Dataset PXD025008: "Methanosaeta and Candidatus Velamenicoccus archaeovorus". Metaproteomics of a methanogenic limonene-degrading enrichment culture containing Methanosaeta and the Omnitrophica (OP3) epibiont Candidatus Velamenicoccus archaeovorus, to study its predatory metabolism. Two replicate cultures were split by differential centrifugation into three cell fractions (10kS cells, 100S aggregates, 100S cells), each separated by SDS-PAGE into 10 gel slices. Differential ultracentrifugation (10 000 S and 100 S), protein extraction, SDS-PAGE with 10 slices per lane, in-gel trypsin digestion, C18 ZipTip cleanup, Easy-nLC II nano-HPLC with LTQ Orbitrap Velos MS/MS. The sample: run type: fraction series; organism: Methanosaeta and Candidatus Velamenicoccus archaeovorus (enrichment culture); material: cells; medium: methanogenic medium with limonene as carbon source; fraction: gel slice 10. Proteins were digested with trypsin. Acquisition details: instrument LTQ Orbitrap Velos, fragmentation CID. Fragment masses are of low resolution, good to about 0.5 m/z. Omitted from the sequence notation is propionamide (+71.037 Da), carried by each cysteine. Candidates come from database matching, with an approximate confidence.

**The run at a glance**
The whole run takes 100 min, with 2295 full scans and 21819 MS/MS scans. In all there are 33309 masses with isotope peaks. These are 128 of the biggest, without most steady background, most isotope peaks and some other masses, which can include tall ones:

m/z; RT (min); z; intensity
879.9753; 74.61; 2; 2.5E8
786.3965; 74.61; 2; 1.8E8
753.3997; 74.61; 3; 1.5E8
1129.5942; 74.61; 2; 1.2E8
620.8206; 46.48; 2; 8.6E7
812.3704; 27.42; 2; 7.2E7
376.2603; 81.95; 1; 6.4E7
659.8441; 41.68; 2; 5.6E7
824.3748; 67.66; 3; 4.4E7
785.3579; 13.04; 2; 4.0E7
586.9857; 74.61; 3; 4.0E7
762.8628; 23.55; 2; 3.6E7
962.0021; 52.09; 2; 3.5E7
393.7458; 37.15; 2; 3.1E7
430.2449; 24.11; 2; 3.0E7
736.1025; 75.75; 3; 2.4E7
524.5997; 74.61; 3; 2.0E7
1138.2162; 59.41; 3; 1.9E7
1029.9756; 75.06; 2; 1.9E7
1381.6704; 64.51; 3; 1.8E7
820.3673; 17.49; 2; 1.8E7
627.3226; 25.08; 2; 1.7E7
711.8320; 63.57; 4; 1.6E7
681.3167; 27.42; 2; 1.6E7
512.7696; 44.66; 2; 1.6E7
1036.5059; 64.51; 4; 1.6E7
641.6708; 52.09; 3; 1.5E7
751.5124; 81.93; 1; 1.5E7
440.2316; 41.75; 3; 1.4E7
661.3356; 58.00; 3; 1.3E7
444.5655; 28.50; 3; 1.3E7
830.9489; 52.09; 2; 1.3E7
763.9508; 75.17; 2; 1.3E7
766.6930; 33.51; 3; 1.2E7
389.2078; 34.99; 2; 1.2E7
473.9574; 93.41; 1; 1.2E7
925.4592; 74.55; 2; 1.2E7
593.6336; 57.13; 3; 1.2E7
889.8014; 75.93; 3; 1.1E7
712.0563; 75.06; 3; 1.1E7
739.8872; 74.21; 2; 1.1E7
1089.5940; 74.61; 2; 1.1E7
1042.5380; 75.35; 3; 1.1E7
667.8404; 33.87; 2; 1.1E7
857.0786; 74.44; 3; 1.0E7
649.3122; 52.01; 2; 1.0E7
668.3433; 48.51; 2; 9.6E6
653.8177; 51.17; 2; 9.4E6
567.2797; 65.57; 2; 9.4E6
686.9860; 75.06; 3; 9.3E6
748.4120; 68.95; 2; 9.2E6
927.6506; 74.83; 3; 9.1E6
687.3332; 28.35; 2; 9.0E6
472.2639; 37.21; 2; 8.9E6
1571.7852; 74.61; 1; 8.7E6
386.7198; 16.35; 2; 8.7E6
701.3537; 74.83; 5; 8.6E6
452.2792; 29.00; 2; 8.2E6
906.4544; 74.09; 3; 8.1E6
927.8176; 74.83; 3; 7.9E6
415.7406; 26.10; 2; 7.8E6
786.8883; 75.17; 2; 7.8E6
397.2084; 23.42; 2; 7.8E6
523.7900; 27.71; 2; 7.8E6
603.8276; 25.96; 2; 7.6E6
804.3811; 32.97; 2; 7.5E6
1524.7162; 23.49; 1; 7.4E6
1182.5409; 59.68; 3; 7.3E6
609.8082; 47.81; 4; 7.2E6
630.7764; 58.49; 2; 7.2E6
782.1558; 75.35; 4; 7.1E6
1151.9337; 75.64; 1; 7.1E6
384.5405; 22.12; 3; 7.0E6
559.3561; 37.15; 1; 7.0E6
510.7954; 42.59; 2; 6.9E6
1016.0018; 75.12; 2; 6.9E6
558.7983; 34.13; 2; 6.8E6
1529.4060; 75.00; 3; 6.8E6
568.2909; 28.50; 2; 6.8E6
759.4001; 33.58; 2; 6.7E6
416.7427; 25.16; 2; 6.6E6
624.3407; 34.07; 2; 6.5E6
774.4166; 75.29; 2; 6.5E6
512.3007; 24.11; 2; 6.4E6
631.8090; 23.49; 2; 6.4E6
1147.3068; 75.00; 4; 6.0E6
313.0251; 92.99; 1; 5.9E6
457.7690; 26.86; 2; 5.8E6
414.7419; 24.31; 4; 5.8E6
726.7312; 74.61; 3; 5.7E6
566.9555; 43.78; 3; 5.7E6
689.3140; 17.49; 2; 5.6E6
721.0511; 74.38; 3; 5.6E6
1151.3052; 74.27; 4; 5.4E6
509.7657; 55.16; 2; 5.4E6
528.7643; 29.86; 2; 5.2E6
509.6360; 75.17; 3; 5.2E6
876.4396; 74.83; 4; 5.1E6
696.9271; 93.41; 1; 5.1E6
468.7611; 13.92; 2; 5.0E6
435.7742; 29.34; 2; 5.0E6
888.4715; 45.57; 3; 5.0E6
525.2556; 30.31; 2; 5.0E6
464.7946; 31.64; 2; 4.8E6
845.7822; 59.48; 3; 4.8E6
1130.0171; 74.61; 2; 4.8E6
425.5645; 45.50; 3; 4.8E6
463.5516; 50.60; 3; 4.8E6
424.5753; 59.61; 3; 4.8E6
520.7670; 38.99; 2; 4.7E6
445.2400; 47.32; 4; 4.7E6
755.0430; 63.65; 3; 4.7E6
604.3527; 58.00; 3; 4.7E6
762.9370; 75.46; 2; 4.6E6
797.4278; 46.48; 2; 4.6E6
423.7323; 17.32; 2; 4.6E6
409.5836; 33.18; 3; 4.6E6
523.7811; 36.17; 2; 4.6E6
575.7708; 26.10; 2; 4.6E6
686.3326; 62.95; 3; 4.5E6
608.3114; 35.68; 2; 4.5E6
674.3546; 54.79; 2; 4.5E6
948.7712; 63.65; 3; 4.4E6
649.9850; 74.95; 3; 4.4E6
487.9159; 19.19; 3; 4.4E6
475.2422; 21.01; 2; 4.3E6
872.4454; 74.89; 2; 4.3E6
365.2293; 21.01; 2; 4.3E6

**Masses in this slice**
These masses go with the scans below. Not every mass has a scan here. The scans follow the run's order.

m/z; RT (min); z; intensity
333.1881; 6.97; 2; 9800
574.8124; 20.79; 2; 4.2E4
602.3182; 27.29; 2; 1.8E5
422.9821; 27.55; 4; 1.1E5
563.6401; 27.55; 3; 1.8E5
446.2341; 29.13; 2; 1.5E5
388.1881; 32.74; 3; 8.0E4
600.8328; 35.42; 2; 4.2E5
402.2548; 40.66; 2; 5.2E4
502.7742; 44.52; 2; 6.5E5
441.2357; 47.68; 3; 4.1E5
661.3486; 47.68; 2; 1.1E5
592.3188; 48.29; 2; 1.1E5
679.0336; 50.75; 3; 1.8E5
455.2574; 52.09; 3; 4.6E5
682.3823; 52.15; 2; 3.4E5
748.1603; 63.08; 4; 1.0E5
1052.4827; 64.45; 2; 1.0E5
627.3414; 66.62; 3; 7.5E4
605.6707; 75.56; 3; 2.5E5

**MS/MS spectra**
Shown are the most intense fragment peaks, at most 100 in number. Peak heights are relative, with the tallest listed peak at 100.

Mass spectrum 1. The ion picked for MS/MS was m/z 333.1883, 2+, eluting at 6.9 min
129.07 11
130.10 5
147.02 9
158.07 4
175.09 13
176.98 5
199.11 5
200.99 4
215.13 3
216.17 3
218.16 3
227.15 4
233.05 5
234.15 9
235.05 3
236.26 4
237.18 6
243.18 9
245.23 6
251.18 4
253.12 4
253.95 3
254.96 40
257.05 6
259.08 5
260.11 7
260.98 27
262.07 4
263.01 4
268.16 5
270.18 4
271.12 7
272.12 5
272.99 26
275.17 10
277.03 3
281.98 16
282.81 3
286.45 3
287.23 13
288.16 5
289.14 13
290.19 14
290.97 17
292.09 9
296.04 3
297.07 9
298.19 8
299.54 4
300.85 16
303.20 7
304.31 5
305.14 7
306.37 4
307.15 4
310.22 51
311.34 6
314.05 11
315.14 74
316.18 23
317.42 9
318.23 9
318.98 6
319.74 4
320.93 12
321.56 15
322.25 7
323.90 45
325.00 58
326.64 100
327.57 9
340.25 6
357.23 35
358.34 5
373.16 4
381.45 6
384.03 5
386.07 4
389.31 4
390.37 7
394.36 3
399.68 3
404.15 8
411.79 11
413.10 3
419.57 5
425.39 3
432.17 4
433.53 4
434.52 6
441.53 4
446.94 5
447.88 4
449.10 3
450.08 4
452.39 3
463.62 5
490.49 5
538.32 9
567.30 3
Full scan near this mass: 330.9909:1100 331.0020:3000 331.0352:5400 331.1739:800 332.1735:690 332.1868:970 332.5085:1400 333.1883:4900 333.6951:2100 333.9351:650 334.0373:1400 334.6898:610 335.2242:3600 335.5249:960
ID: no confident match

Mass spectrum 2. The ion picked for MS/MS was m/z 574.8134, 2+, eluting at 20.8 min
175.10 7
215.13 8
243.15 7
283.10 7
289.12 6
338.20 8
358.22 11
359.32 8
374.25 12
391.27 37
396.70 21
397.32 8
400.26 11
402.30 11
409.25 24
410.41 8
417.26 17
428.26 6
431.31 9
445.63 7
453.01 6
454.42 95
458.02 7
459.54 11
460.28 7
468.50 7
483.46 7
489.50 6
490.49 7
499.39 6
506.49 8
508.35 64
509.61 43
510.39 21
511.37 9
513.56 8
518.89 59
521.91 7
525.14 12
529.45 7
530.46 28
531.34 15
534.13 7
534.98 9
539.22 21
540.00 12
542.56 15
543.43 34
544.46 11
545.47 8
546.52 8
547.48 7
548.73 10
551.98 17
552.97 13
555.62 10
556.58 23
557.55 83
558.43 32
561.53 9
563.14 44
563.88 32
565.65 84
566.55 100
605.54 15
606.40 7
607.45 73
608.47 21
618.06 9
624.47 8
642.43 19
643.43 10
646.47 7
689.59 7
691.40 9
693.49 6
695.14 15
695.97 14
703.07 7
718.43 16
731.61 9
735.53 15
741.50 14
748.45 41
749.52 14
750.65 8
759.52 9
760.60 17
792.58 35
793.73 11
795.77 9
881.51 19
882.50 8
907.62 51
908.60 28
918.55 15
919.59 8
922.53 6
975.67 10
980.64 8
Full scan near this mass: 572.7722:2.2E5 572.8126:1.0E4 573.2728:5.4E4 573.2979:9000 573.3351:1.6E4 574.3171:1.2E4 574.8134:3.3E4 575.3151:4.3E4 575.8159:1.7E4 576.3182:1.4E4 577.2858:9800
ID: no peptide assigned

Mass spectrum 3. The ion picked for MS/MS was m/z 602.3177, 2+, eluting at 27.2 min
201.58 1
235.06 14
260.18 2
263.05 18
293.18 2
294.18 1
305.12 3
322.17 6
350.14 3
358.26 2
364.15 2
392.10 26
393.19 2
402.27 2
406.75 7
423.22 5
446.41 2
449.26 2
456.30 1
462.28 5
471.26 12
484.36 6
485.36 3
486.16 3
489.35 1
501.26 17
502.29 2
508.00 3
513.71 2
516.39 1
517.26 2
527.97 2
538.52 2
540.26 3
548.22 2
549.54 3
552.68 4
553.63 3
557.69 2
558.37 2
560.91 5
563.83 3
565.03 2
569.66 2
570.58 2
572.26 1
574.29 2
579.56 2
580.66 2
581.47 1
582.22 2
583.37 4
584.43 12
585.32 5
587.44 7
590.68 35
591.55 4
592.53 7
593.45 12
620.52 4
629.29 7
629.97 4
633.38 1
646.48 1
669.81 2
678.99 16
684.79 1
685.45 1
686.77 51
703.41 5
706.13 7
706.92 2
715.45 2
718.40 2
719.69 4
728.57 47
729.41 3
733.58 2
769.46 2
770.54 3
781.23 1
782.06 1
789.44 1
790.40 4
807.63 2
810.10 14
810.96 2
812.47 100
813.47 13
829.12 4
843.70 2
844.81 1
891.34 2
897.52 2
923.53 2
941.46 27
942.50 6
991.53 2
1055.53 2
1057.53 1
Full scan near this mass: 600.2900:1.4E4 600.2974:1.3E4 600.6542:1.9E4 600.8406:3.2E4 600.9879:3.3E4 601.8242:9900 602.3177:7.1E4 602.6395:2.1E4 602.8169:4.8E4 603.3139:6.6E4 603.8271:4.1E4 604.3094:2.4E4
ID: VYEPITPQEK
Estimated probability: 98%
Also possible: nothing close
Labelled peaks: 501.26 -> y(4)+, 715.45 -> y(6)+, 812.47 -> y(7)+, 941.46 -> y(8)+, 263.05 -> b(2)+, 392.10 -> b(3)+, 703.41 -> b(6)+, 235.06 -> a(2)+, 471.26 -> b(4)-H2O+ or y(8)++, 584.43 -> b(5)-H2O+ or y(5)-H2O+, 593.45 -> parent-H2O++, 393.19 -> b(3)+ iso1, 502.29 -> y(4)+ iso1, 813.47 -> y(7)+ iso1, 942.50 -> y(8)+ iso1

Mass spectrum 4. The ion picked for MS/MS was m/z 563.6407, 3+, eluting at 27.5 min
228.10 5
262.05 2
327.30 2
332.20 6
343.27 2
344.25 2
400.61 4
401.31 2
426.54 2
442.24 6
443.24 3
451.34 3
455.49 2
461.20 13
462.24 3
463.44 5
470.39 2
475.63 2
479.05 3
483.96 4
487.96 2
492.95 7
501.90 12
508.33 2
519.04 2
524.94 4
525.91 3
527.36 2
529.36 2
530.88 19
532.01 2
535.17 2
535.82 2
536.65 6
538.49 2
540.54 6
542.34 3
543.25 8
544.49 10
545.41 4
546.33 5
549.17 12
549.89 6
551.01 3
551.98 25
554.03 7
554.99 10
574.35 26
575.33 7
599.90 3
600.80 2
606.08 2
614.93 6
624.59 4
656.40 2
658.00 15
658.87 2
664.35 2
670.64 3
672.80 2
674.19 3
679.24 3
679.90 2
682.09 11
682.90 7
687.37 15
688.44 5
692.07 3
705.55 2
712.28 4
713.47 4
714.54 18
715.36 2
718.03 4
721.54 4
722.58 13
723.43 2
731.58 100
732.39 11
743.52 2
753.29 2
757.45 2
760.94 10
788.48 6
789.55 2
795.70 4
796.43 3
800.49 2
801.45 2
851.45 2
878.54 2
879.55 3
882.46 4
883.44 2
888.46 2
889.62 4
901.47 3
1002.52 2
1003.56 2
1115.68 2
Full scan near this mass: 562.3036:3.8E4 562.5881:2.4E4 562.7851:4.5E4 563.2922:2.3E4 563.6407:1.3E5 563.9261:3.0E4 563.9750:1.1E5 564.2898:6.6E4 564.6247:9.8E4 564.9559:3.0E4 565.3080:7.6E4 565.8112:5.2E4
ID: VKVDKDDTTIIEGAGK
Estimated probability: 99%
Also possible: nothing close
Labelled peaks: 332.20 -> y(4)+, 461.20 -> y(5)+, 574.35 -> y(6)+, 687.37 -> y(7)+, 788.48 -> y(8)+, 889.62 -> y(9)+, 682.09 -> y(13)++, 731.58 -> y(14)++, 530.88 -> y(15)+++, 228.10 -> b(2)+, 442.24 -> b(4)+, 800.49 -> b(7)+, 901.47 -> b(8)+, 451.34 -> b(8)++, 1002.52 -> b(9)+, 501.90 -> b(9)++, 614.93 -> b(11)++, 722.58 -> y(14)-H2O++, 549.17 -> b(10)-H2O++, 462.24 -> y(5)+ iso1, 575.33 -> y(6)+ iso1, 688.44 -> y(7)+ iso1, 789.55 -> y(8)+ iso1, 1003.56 -> b(9)+ iso1

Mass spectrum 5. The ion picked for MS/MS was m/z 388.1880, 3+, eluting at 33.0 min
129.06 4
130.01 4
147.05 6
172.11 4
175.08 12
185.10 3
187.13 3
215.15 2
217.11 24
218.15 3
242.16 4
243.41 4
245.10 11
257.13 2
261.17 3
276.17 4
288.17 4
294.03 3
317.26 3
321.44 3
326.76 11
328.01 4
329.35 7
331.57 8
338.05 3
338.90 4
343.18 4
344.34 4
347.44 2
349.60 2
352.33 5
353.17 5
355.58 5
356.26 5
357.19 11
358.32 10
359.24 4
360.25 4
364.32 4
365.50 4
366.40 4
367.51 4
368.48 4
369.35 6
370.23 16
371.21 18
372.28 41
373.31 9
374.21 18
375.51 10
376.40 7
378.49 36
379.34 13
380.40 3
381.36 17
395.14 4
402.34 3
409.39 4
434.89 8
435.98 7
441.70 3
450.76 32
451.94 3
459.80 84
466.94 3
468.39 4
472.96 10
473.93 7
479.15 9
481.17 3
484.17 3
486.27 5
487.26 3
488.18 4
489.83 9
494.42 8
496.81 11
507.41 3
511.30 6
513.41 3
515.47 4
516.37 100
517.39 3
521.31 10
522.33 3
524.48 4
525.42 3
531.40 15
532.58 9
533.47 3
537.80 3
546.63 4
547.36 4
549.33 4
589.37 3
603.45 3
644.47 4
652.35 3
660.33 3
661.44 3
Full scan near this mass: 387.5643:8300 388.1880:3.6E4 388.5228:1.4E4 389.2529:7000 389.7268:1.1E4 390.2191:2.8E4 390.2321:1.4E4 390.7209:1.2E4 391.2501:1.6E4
ID: MIEHMFGAAR
Estimated probability: 99%
Also possible: nothing close
Labelled peaks: 175.08 -> y(1)+, 317.26 -> y(3)+, 521.31 -> y(5)+, 652.35 -> y(6)+, 326.76 -> y(6)++, 459.80 -> y(8)++, 516.37 -> y(9)++, 245.10 -> b(2)+, 511.30 -> b(4)+, 357.19 -> y(4)-NH3+, 217.11 -> a(2)+, 374.21 -> y(4)+ or b(3)+, 522.33 -> y(5)+ iso1

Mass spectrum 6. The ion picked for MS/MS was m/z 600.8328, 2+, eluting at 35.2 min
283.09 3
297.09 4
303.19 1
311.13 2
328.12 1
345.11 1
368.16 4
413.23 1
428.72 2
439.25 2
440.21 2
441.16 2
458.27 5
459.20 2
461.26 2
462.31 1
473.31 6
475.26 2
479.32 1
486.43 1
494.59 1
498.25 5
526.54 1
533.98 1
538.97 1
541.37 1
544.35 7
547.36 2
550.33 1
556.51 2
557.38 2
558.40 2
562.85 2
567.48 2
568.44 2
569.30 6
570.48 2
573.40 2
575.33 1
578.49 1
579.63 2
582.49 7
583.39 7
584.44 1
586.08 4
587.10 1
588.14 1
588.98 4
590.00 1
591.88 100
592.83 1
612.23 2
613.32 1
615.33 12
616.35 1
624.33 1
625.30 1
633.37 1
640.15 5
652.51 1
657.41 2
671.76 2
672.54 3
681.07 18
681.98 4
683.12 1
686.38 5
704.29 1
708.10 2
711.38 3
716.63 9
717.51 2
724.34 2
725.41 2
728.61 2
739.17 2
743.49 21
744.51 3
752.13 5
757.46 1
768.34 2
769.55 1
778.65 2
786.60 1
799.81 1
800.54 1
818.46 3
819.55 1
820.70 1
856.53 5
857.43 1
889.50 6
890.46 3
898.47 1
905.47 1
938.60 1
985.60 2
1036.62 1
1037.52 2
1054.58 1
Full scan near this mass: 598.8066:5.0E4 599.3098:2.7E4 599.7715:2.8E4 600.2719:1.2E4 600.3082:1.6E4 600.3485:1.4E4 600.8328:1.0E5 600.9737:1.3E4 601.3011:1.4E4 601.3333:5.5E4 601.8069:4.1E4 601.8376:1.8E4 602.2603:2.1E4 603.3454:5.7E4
ID: QSELGAAAGLGVK
Estimated probability: 99%
Also possible: nothing close
Labelled peaks: 473.31 -> y(5)+, 544.35 -> y(6)+, 615.33 -> y(7)+, 686.38 -> y(8)+, 743.49 -> y(9)+, 856.53 -> y(10)+, 985.60 -> y(11)+, 458.27 -> b(4)+, 725.41 -> y(9)-H2O+, 441.16 -> b(4)-NH3+, 498.25 -> b(5)-NH3+, 569.30 -> b(6)-NH3+, 711.38 -> b(8)-NH3+, 591.88 -> parent-H2O++, 570.48 -> b(6)-NH3+ iso1, 616.35 -> y(7)+ iso1, 744.51 -> y(9)+ iso1, 857.43 -> y(10)+ iso1

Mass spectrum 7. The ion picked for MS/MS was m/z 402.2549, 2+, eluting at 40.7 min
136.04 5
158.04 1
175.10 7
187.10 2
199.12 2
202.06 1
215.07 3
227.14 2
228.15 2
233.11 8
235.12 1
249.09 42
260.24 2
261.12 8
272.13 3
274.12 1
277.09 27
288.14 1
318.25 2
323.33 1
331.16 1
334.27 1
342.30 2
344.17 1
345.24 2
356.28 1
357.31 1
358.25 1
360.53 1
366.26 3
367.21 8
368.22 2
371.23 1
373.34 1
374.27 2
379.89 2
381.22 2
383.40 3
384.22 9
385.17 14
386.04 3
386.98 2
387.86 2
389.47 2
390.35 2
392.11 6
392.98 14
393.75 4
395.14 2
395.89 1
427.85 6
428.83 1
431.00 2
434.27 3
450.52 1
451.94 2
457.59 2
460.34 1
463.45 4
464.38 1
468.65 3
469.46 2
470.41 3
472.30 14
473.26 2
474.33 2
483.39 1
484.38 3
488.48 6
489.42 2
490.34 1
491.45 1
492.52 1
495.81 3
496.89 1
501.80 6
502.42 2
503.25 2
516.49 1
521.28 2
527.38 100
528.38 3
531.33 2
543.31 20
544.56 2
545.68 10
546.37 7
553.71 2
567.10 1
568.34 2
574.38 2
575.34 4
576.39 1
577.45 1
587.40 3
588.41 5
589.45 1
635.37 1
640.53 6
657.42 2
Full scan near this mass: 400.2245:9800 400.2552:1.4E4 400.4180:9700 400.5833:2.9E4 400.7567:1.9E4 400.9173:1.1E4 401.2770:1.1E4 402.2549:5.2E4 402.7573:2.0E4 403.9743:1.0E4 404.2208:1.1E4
ID: YLGPLLK
Estimated probability: 95%
Also possible: nothing close
Labelled peaks: 470.41 -> y(4)+, 527.38 -> y(5)+, 640.53 -> y(6)+, 277.09 -> b(2)+, 249.09 -> a(2)+, 392.98 -> parent-H2O++, 528.38 -> y(5)+ iso1

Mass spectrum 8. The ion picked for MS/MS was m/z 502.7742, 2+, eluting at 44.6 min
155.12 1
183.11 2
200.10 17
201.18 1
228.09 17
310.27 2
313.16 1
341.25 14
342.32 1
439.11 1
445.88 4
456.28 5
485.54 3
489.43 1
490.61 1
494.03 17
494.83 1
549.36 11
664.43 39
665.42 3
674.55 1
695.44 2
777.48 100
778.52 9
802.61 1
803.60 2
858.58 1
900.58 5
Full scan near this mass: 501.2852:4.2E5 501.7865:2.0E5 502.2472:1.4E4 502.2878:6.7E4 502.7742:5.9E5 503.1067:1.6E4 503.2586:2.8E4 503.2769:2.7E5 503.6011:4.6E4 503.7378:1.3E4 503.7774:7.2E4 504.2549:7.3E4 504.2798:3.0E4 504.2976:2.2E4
ID: NLLDPAAYK
Estimated probability: 99%
Also possible: nothing close
Labelled peaks: 310.27 -> y(2)+, 549.36 -> y(5)+, 664.43 -> y(6)+, 777.48 -> y(7)+, 445.88 -> y(8)++, 228.09 -> b(2)+, 341.25 -> b(3)+, 456.28 -> b(4)+, 695.44 -> b(7)+, 200.10 -> a(2)+, 494.03 -> parent-H2O++, 665.42 -> y(6)+ iso1, 778.52 -> y(7)+ iso1

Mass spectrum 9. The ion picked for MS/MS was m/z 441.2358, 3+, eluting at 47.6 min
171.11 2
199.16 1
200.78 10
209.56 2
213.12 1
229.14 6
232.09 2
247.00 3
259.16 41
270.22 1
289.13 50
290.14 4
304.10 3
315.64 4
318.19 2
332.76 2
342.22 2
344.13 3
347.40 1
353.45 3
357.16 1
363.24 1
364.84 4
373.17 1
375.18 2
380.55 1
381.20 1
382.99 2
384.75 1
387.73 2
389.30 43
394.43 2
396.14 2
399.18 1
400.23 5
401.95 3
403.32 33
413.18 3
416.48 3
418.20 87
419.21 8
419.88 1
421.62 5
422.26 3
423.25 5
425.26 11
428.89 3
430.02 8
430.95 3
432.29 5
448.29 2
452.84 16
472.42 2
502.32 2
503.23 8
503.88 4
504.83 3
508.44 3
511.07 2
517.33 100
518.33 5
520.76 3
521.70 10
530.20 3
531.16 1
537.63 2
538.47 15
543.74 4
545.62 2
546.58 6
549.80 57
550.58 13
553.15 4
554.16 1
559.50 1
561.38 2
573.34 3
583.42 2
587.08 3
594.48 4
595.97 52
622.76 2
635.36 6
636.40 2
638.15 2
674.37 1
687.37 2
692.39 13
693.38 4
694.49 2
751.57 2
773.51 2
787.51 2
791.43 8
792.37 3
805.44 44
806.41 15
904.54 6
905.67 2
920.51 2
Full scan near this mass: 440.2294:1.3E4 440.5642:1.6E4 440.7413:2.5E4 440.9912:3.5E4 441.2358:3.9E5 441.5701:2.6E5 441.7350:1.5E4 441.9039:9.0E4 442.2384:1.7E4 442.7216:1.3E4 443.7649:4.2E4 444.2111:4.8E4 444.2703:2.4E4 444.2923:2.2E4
ID: MDKFLGIVEGGR
Estimated probability: 99%
Also possible: nothing close
Labelled peaks: 232.09 -> y(2)+, 289.13 -> y(3)+, 418.20 -> y(4)+, 517.33 -> y(5)+, 259.16 -> y(5)++, 687.37 -> y(7)+, 538.47 -> y(10)++, 595.97 -> y(11)++, 635.36 -> b(5)+, 692.39 -> b(6)+, 805.44 -> b(7)+, 403.32 -> b(7)++, 904.54 -> b(8)+, 452.84 -> b(8)++, 400.23 -> y(4)-H2O+, 229.14 -> b(2)-H2O+, 419.21 -> y(4)+ iso1, 518.33 -> y(5)+ iso1, 636.40 -> b(5)+ iso1, 693.38 -> b(6)+ iso1, 806.41 -> b(7)+ iso1, 905.67 -> b(8)+ iso1

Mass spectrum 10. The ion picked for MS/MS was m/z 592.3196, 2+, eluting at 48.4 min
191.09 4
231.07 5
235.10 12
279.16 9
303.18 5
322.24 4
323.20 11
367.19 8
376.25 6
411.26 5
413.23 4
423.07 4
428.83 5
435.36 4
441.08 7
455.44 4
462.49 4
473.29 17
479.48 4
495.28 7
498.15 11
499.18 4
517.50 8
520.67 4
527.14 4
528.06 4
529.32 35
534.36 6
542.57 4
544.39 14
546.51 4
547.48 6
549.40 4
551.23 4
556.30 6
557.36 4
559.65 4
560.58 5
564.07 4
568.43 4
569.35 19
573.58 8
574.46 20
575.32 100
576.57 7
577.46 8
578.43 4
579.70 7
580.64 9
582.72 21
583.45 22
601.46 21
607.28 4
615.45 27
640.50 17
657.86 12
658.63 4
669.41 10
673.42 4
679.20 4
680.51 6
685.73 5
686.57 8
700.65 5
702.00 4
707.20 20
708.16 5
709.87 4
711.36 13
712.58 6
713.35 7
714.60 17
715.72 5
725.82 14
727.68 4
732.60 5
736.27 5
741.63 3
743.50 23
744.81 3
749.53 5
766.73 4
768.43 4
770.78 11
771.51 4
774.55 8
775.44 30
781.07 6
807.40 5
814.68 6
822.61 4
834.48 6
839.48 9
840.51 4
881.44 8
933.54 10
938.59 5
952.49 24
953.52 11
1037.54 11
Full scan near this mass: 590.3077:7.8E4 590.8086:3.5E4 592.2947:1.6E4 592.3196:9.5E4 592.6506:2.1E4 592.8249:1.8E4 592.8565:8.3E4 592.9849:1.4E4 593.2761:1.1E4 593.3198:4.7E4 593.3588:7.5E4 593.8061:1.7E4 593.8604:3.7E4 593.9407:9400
Relative to scan 6, the neutral mass is about 17.03 Da lighter. Shared peaks include that scan's y(5)+, y(6)+, y(7)+ and y(9)+.
ID: [Gln->pyro-Glu]-QSELGAAAGLGVK
Estimated probability: 99%
Also possible: nothing close
Labelled peaks: 303.18 -> y(3)+, 473.29 -> y(5)+, 544.39 -> y(6)+, 615.45 -> y(7)+, 743.50 -> y(9)+, 498.15 -> b(5)+, 569.35 -> b(6)+, 711.36 -> b(8)+, 768.43 -> b(9)+, 881.44 -> b(10)+, 938.59 -> b(11)+, 1037.54 -> b(12)+, 669.41 -> y(8)-NH3+, 551.23 -> b(6)-H2O+, 413.23 -> a(4)+, 583.45 -> parent-H2O++, 499.18 -> b(5)+ iso1

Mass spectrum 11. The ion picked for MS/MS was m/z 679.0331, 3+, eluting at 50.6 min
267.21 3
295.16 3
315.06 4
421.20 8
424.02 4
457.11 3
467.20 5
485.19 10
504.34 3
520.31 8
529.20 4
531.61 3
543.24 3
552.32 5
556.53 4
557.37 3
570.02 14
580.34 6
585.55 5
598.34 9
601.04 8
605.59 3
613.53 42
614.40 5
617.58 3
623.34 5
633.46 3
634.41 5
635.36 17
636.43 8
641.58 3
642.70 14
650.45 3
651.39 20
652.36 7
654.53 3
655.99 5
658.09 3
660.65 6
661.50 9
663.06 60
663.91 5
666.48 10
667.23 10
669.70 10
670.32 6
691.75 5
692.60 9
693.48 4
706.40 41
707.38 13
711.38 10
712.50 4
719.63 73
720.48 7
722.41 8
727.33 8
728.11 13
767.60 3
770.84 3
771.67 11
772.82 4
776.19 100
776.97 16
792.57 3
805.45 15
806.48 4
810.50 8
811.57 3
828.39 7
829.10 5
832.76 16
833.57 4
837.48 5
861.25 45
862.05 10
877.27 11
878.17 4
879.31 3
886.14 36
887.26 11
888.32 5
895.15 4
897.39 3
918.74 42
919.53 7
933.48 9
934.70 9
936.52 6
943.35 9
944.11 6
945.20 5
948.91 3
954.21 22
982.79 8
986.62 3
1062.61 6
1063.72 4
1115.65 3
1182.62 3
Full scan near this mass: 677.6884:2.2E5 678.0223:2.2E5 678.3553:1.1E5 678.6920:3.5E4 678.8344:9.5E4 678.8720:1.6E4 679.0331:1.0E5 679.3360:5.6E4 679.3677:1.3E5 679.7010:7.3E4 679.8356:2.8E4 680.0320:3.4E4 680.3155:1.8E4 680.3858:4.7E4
ID: AGADGLLLVSPYYNKPTQK
Estimated probability: 99%
Also possible: nothing close
Labelled peaks: 570.02 -> y(9)++, 613.53 -> y(10)++, 663.06 -> y(11)++, 719.63 -> y(12)++, 776.19 -> y(13)++, 832.76 -> y(14)++, 861.25 -> y(15)++, 918.74 -> y(16)++, 954.21 -> y(17)++, 982.79 -> y(18)++, 315.06 -> b(4)+, 485.19 -> b(6)+, 598.34 -> b(7)+, 711.38 -> b(8)+, 810.50 -> b(9)+, 897.39 -> b(10)+, 467.20 -> b(6)-H2O+, 580.34 -> b(7)-H2O+, 712.50 -> b(8)+ iso1, 811.57 -> b(9)+ iso1

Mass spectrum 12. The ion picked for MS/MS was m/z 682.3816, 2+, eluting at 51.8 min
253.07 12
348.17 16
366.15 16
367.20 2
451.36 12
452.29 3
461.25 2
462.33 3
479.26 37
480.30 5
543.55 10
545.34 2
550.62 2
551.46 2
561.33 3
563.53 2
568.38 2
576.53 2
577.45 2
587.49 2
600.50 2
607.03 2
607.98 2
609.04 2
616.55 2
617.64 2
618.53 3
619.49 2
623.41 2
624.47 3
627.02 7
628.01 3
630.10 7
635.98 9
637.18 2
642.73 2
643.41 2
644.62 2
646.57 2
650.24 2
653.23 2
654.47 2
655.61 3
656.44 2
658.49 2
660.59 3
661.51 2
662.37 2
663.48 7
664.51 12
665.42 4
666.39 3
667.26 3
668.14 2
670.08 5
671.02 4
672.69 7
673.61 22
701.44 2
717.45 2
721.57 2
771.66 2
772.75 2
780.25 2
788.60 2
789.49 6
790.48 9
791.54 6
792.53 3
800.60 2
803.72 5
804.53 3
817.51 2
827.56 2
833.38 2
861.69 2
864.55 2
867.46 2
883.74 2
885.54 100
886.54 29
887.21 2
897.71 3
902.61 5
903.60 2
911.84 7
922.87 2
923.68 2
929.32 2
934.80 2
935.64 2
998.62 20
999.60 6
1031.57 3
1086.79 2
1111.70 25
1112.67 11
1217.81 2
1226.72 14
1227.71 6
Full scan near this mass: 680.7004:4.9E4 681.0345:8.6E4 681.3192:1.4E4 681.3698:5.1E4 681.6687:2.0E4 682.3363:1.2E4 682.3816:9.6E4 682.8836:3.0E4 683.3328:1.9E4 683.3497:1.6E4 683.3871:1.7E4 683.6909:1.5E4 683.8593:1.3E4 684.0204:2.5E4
ID: HDLIPNLVESVK
Estimated probability: 99%
Also possible: nothing close
Labelled peaks: 462.33 -> y(4)+, 561.33 -> y(5)+, 885.54 -> y(8)+, 998.62 -> y(9)+, 1111.70 -> y(10)+, 1226.72 -> y(11)+, 253.07 -> b(2)+, 366.15 -> b(3)+, 479.26 -> b(4)+, 902.61 -> b(8)+, 1031.57 -> b(9)+, 1217.81 -> b(11)+, 348.17 -> b(3)-H2O+, 461.25 -> b(4)-H2O+, 451.36 -> a(4)+, 673.61 -> parent-H2O++, 367.20 -> b(3)+ iso1, 480.30 -> b(4)+ iso1, 886.54 -> y(8)+ iso1, 903.60 -> b(8)+ iso1, 999.60 -> y(9)+ iso1, 1112.67 -> y(10)+ iso1, 1227.71 -> y(11)+ iso1

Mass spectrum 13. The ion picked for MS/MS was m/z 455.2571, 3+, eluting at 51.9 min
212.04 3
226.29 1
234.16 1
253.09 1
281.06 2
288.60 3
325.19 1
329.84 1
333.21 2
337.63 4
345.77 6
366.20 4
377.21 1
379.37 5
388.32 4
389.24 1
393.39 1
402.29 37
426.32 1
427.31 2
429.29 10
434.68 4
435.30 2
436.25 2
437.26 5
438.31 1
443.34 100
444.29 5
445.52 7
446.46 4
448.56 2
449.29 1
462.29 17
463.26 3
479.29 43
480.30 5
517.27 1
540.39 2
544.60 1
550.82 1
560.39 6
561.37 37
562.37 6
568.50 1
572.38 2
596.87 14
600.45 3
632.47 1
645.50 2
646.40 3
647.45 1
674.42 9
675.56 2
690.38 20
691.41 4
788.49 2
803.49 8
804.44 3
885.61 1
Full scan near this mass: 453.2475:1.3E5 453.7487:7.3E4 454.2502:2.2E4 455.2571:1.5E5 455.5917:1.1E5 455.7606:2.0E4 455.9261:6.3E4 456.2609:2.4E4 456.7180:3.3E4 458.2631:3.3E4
The same neutral mass as scan 12, in a different charge state and at about the same time. The peaks in common include scan 12's b(3)+, b(4)+, y(4)+ and y(5)+.
ID: HDLIPNLVESVK
Estimated probability: 99%
Also possible: nothing close
Labelled peaks: 462.29 -> y(4)+, 561.37 -> y(5)+, 674.42 -> y(6)+, 788.49 -> y(7)+, 443.34 -> y(8)++, 366.20 -> b(3)+, 479.29 -> b(4)+, 690.38 -> b(6)+, 345.77 -> b(6)++, 803.49 -> b(7)+, 402.29 -> b(7)++, 600.45 -> b(11)-H2O++, 463.26 -> y(4)+ iso1, 480.30 -> b(4)+ iso1, 562.37 -> y(5)+ iso1, 675.56 -> y(6)+ iso1, 691.41 -> b(6)+ iso1, 804.44 -> b(7)+ iso1

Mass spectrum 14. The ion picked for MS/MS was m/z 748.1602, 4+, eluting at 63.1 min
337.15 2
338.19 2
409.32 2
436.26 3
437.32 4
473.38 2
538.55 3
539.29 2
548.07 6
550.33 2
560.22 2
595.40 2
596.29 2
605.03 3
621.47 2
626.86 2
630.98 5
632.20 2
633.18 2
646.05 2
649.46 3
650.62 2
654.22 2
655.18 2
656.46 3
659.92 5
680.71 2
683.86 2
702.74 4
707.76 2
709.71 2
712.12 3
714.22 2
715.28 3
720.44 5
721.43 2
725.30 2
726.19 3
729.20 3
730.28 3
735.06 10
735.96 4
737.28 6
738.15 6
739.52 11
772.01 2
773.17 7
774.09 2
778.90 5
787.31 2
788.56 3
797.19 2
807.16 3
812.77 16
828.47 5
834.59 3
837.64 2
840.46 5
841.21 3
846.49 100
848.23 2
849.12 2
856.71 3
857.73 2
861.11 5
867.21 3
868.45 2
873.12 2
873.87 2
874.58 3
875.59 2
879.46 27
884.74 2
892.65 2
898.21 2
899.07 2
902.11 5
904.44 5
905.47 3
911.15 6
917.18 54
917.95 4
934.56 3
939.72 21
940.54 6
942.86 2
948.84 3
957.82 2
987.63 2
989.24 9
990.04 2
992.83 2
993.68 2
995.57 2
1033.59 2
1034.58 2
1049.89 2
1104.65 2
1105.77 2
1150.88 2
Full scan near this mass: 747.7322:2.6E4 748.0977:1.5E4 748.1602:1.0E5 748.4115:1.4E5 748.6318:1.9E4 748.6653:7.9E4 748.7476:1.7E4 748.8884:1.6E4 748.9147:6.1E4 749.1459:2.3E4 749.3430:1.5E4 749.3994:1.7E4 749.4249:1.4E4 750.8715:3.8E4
ID: QILVTTNDKVGEFANVTTALSDAKVNLK
Estimated probability: 99%
Also possible: nothing close
Labelled peaks: 874.58 -> y(8)+, 846.49 -> y(16)++, 939.72 -> y(18)++, 989.24 -> y(19)++, 812.77 -> y(23)+++, 879.46 -> y(25)+++, 917.18 -> y(26)+++, 656.46 -> b(6)+, 436.26 -> b(4)-H2O+, 735.06 -> y(21)-H2O+++ or y(21)-NH3+++, 875.59 -> y(8)+ iso1

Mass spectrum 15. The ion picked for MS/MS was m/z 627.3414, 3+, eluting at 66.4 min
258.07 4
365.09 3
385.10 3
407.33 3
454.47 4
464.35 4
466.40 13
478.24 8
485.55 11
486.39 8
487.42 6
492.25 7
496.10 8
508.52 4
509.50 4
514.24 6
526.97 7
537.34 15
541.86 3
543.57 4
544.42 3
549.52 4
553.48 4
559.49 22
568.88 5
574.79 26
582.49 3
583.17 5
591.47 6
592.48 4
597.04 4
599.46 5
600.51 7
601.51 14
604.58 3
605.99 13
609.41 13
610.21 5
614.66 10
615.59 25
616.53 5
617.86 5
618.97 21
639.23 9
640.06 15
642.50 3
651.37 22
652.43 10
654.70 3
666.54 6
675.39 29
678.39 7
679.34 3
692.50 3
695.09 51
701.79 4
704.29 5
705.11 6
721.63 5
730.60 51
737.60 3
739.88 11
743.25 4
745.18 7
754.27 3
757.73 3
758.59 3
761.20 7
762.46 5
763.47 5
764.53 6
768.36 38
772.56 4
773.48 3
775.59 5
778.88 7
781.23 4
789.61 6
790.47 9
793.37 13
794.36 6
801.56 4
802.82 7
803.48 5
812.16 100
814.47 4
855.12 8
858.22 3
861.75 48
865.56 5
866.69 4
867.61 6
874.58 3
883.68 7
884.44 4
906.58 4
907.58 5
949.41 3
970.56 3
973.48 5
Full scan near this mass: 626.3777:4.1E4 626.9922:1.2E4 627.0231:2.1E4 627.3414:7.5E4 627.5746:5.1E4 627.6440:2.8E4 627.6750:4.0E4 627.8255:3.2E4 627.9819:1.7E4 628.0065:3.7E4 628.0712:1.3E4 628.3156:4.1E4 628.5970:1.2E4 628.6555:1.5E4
ID: SAVYAGTLWPDKIFGRV
Estimated probability: 95%
Also possible: nothing close
Labelled peaks: 478.24 -> y(4)+, 559.49 -> y(9)++, 695.09 -> y(12)++, 730.60 -> y(13)++, 812.16 -> y(14)++, 861.75 -> y(15)++, 574.79 -> y(15)+++, 258.07 -> b(3)+, 492.25 -> b(5)+, 949.41 -> b(9)+, 466.40 -> y(8)++ or b(9)-H2O++

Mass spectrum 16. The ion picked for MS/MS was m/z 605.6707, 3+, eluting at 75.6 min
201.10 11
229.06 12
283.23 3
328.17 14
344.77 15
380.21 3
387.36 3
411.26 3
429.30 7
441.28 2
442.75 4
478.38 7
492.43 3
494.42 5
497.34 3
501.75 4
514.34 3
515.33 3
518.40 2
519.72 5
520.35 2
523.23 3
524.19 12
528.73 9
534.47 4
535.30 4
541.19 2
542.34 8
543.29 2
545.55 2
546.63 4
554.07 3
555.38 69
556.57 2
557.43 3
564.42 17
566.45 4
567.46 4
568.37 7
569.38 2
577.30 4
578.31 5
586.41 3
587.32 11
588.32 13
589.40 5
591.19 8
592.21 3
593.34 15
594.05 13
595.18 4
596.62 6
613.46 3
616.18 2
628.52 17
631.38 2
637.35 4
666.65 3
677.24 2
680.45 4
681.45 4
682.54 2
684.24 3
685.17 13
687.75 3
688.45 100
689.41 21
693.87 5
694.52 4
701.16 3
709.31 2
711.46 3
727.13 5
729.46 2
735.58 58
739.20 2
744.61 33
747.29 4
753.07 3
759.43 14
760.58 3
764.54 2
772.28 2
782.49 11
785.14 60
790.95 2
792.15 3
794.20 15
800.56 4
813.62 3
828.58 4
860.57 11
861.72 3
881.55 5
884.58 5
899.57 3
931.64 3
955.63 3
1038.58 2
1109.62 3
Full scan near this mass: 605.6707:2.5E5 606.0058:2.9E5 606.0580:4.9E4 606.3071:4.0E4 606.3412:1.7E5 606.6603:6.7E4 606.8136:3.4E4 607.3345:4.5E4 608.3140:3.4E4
ID: DLVTIAAEAATAPGFLVR
Estimated probability: 99%
Also possible: nothing close
Labelled peaks: 688.45 -> y(6)+, 344.77 -> y(6)++, 759.43 -> y(7)+, 860.57 -> y(8)+, 501.75 -> y(10)++, 637.35 -> y(13)++, 693.87 -> y(14)++, 744.61 -> y(15)++, 794.20 -> y(16)++, 229.06 -> b(2)+, 328.17 -> b(3)+, 429.30 -> b(4)+, 542.34 -> b(5)+, 528.73 -> b(11)++, 564.42 -> b(12)++, 628.52 -> y(13)-H2O++, 735.58 -> y(15)-H2O++, 785.14 -> y(16)-H2O++, 411.26 -> b(4)-H2O+, 555.38 -> b(12)-H2O++, 201.10 -> a(2)+, 543.29 -> b(5)+ iso1, 689.41 -> y(6)+ iso1, 760.58 -> y(7)+ iso1, 861.72 -> y(8)+ iso1

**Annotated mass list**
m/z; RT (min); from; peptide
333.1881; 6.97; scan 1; unknown
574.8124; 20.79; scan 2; unknown
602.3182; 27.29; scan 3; VYEPITPQEK
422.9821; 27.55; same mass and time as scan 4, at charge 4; VKVDKDDTTIIEGAGK
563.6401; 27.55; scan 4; VKVDKDDTTIIEGAGK
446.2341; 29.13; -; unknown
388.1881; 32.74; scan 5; MIEHMFGAAR
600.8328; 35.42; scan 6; QSELGAAAGLGVK
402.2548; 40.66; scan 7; YLGPLLK
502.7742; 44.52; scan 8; NLLDPAAYK
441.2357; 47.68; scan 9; MDKFLGIVEGGR
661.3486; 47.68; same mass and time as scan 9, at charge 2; MDKFLGIVEGGR
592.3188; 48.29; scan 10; [Gln->pyro-Glu]-QSELGAAAGLGVK
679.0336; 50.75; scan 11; AGADGLLLVSPYYNKPTQK
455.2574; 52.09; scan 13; HDLIPNLVESVK
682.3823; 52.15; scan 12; HDLIPNLVESVK
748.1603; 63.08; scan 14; QILVTTNDKVGEFANVTTALSDAKVNLK
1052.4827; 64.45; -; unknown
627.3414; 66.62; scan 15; SAVYAGTLWPDKIFGRV
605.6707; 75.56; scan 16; DLVTIAAEAATAPGFLVR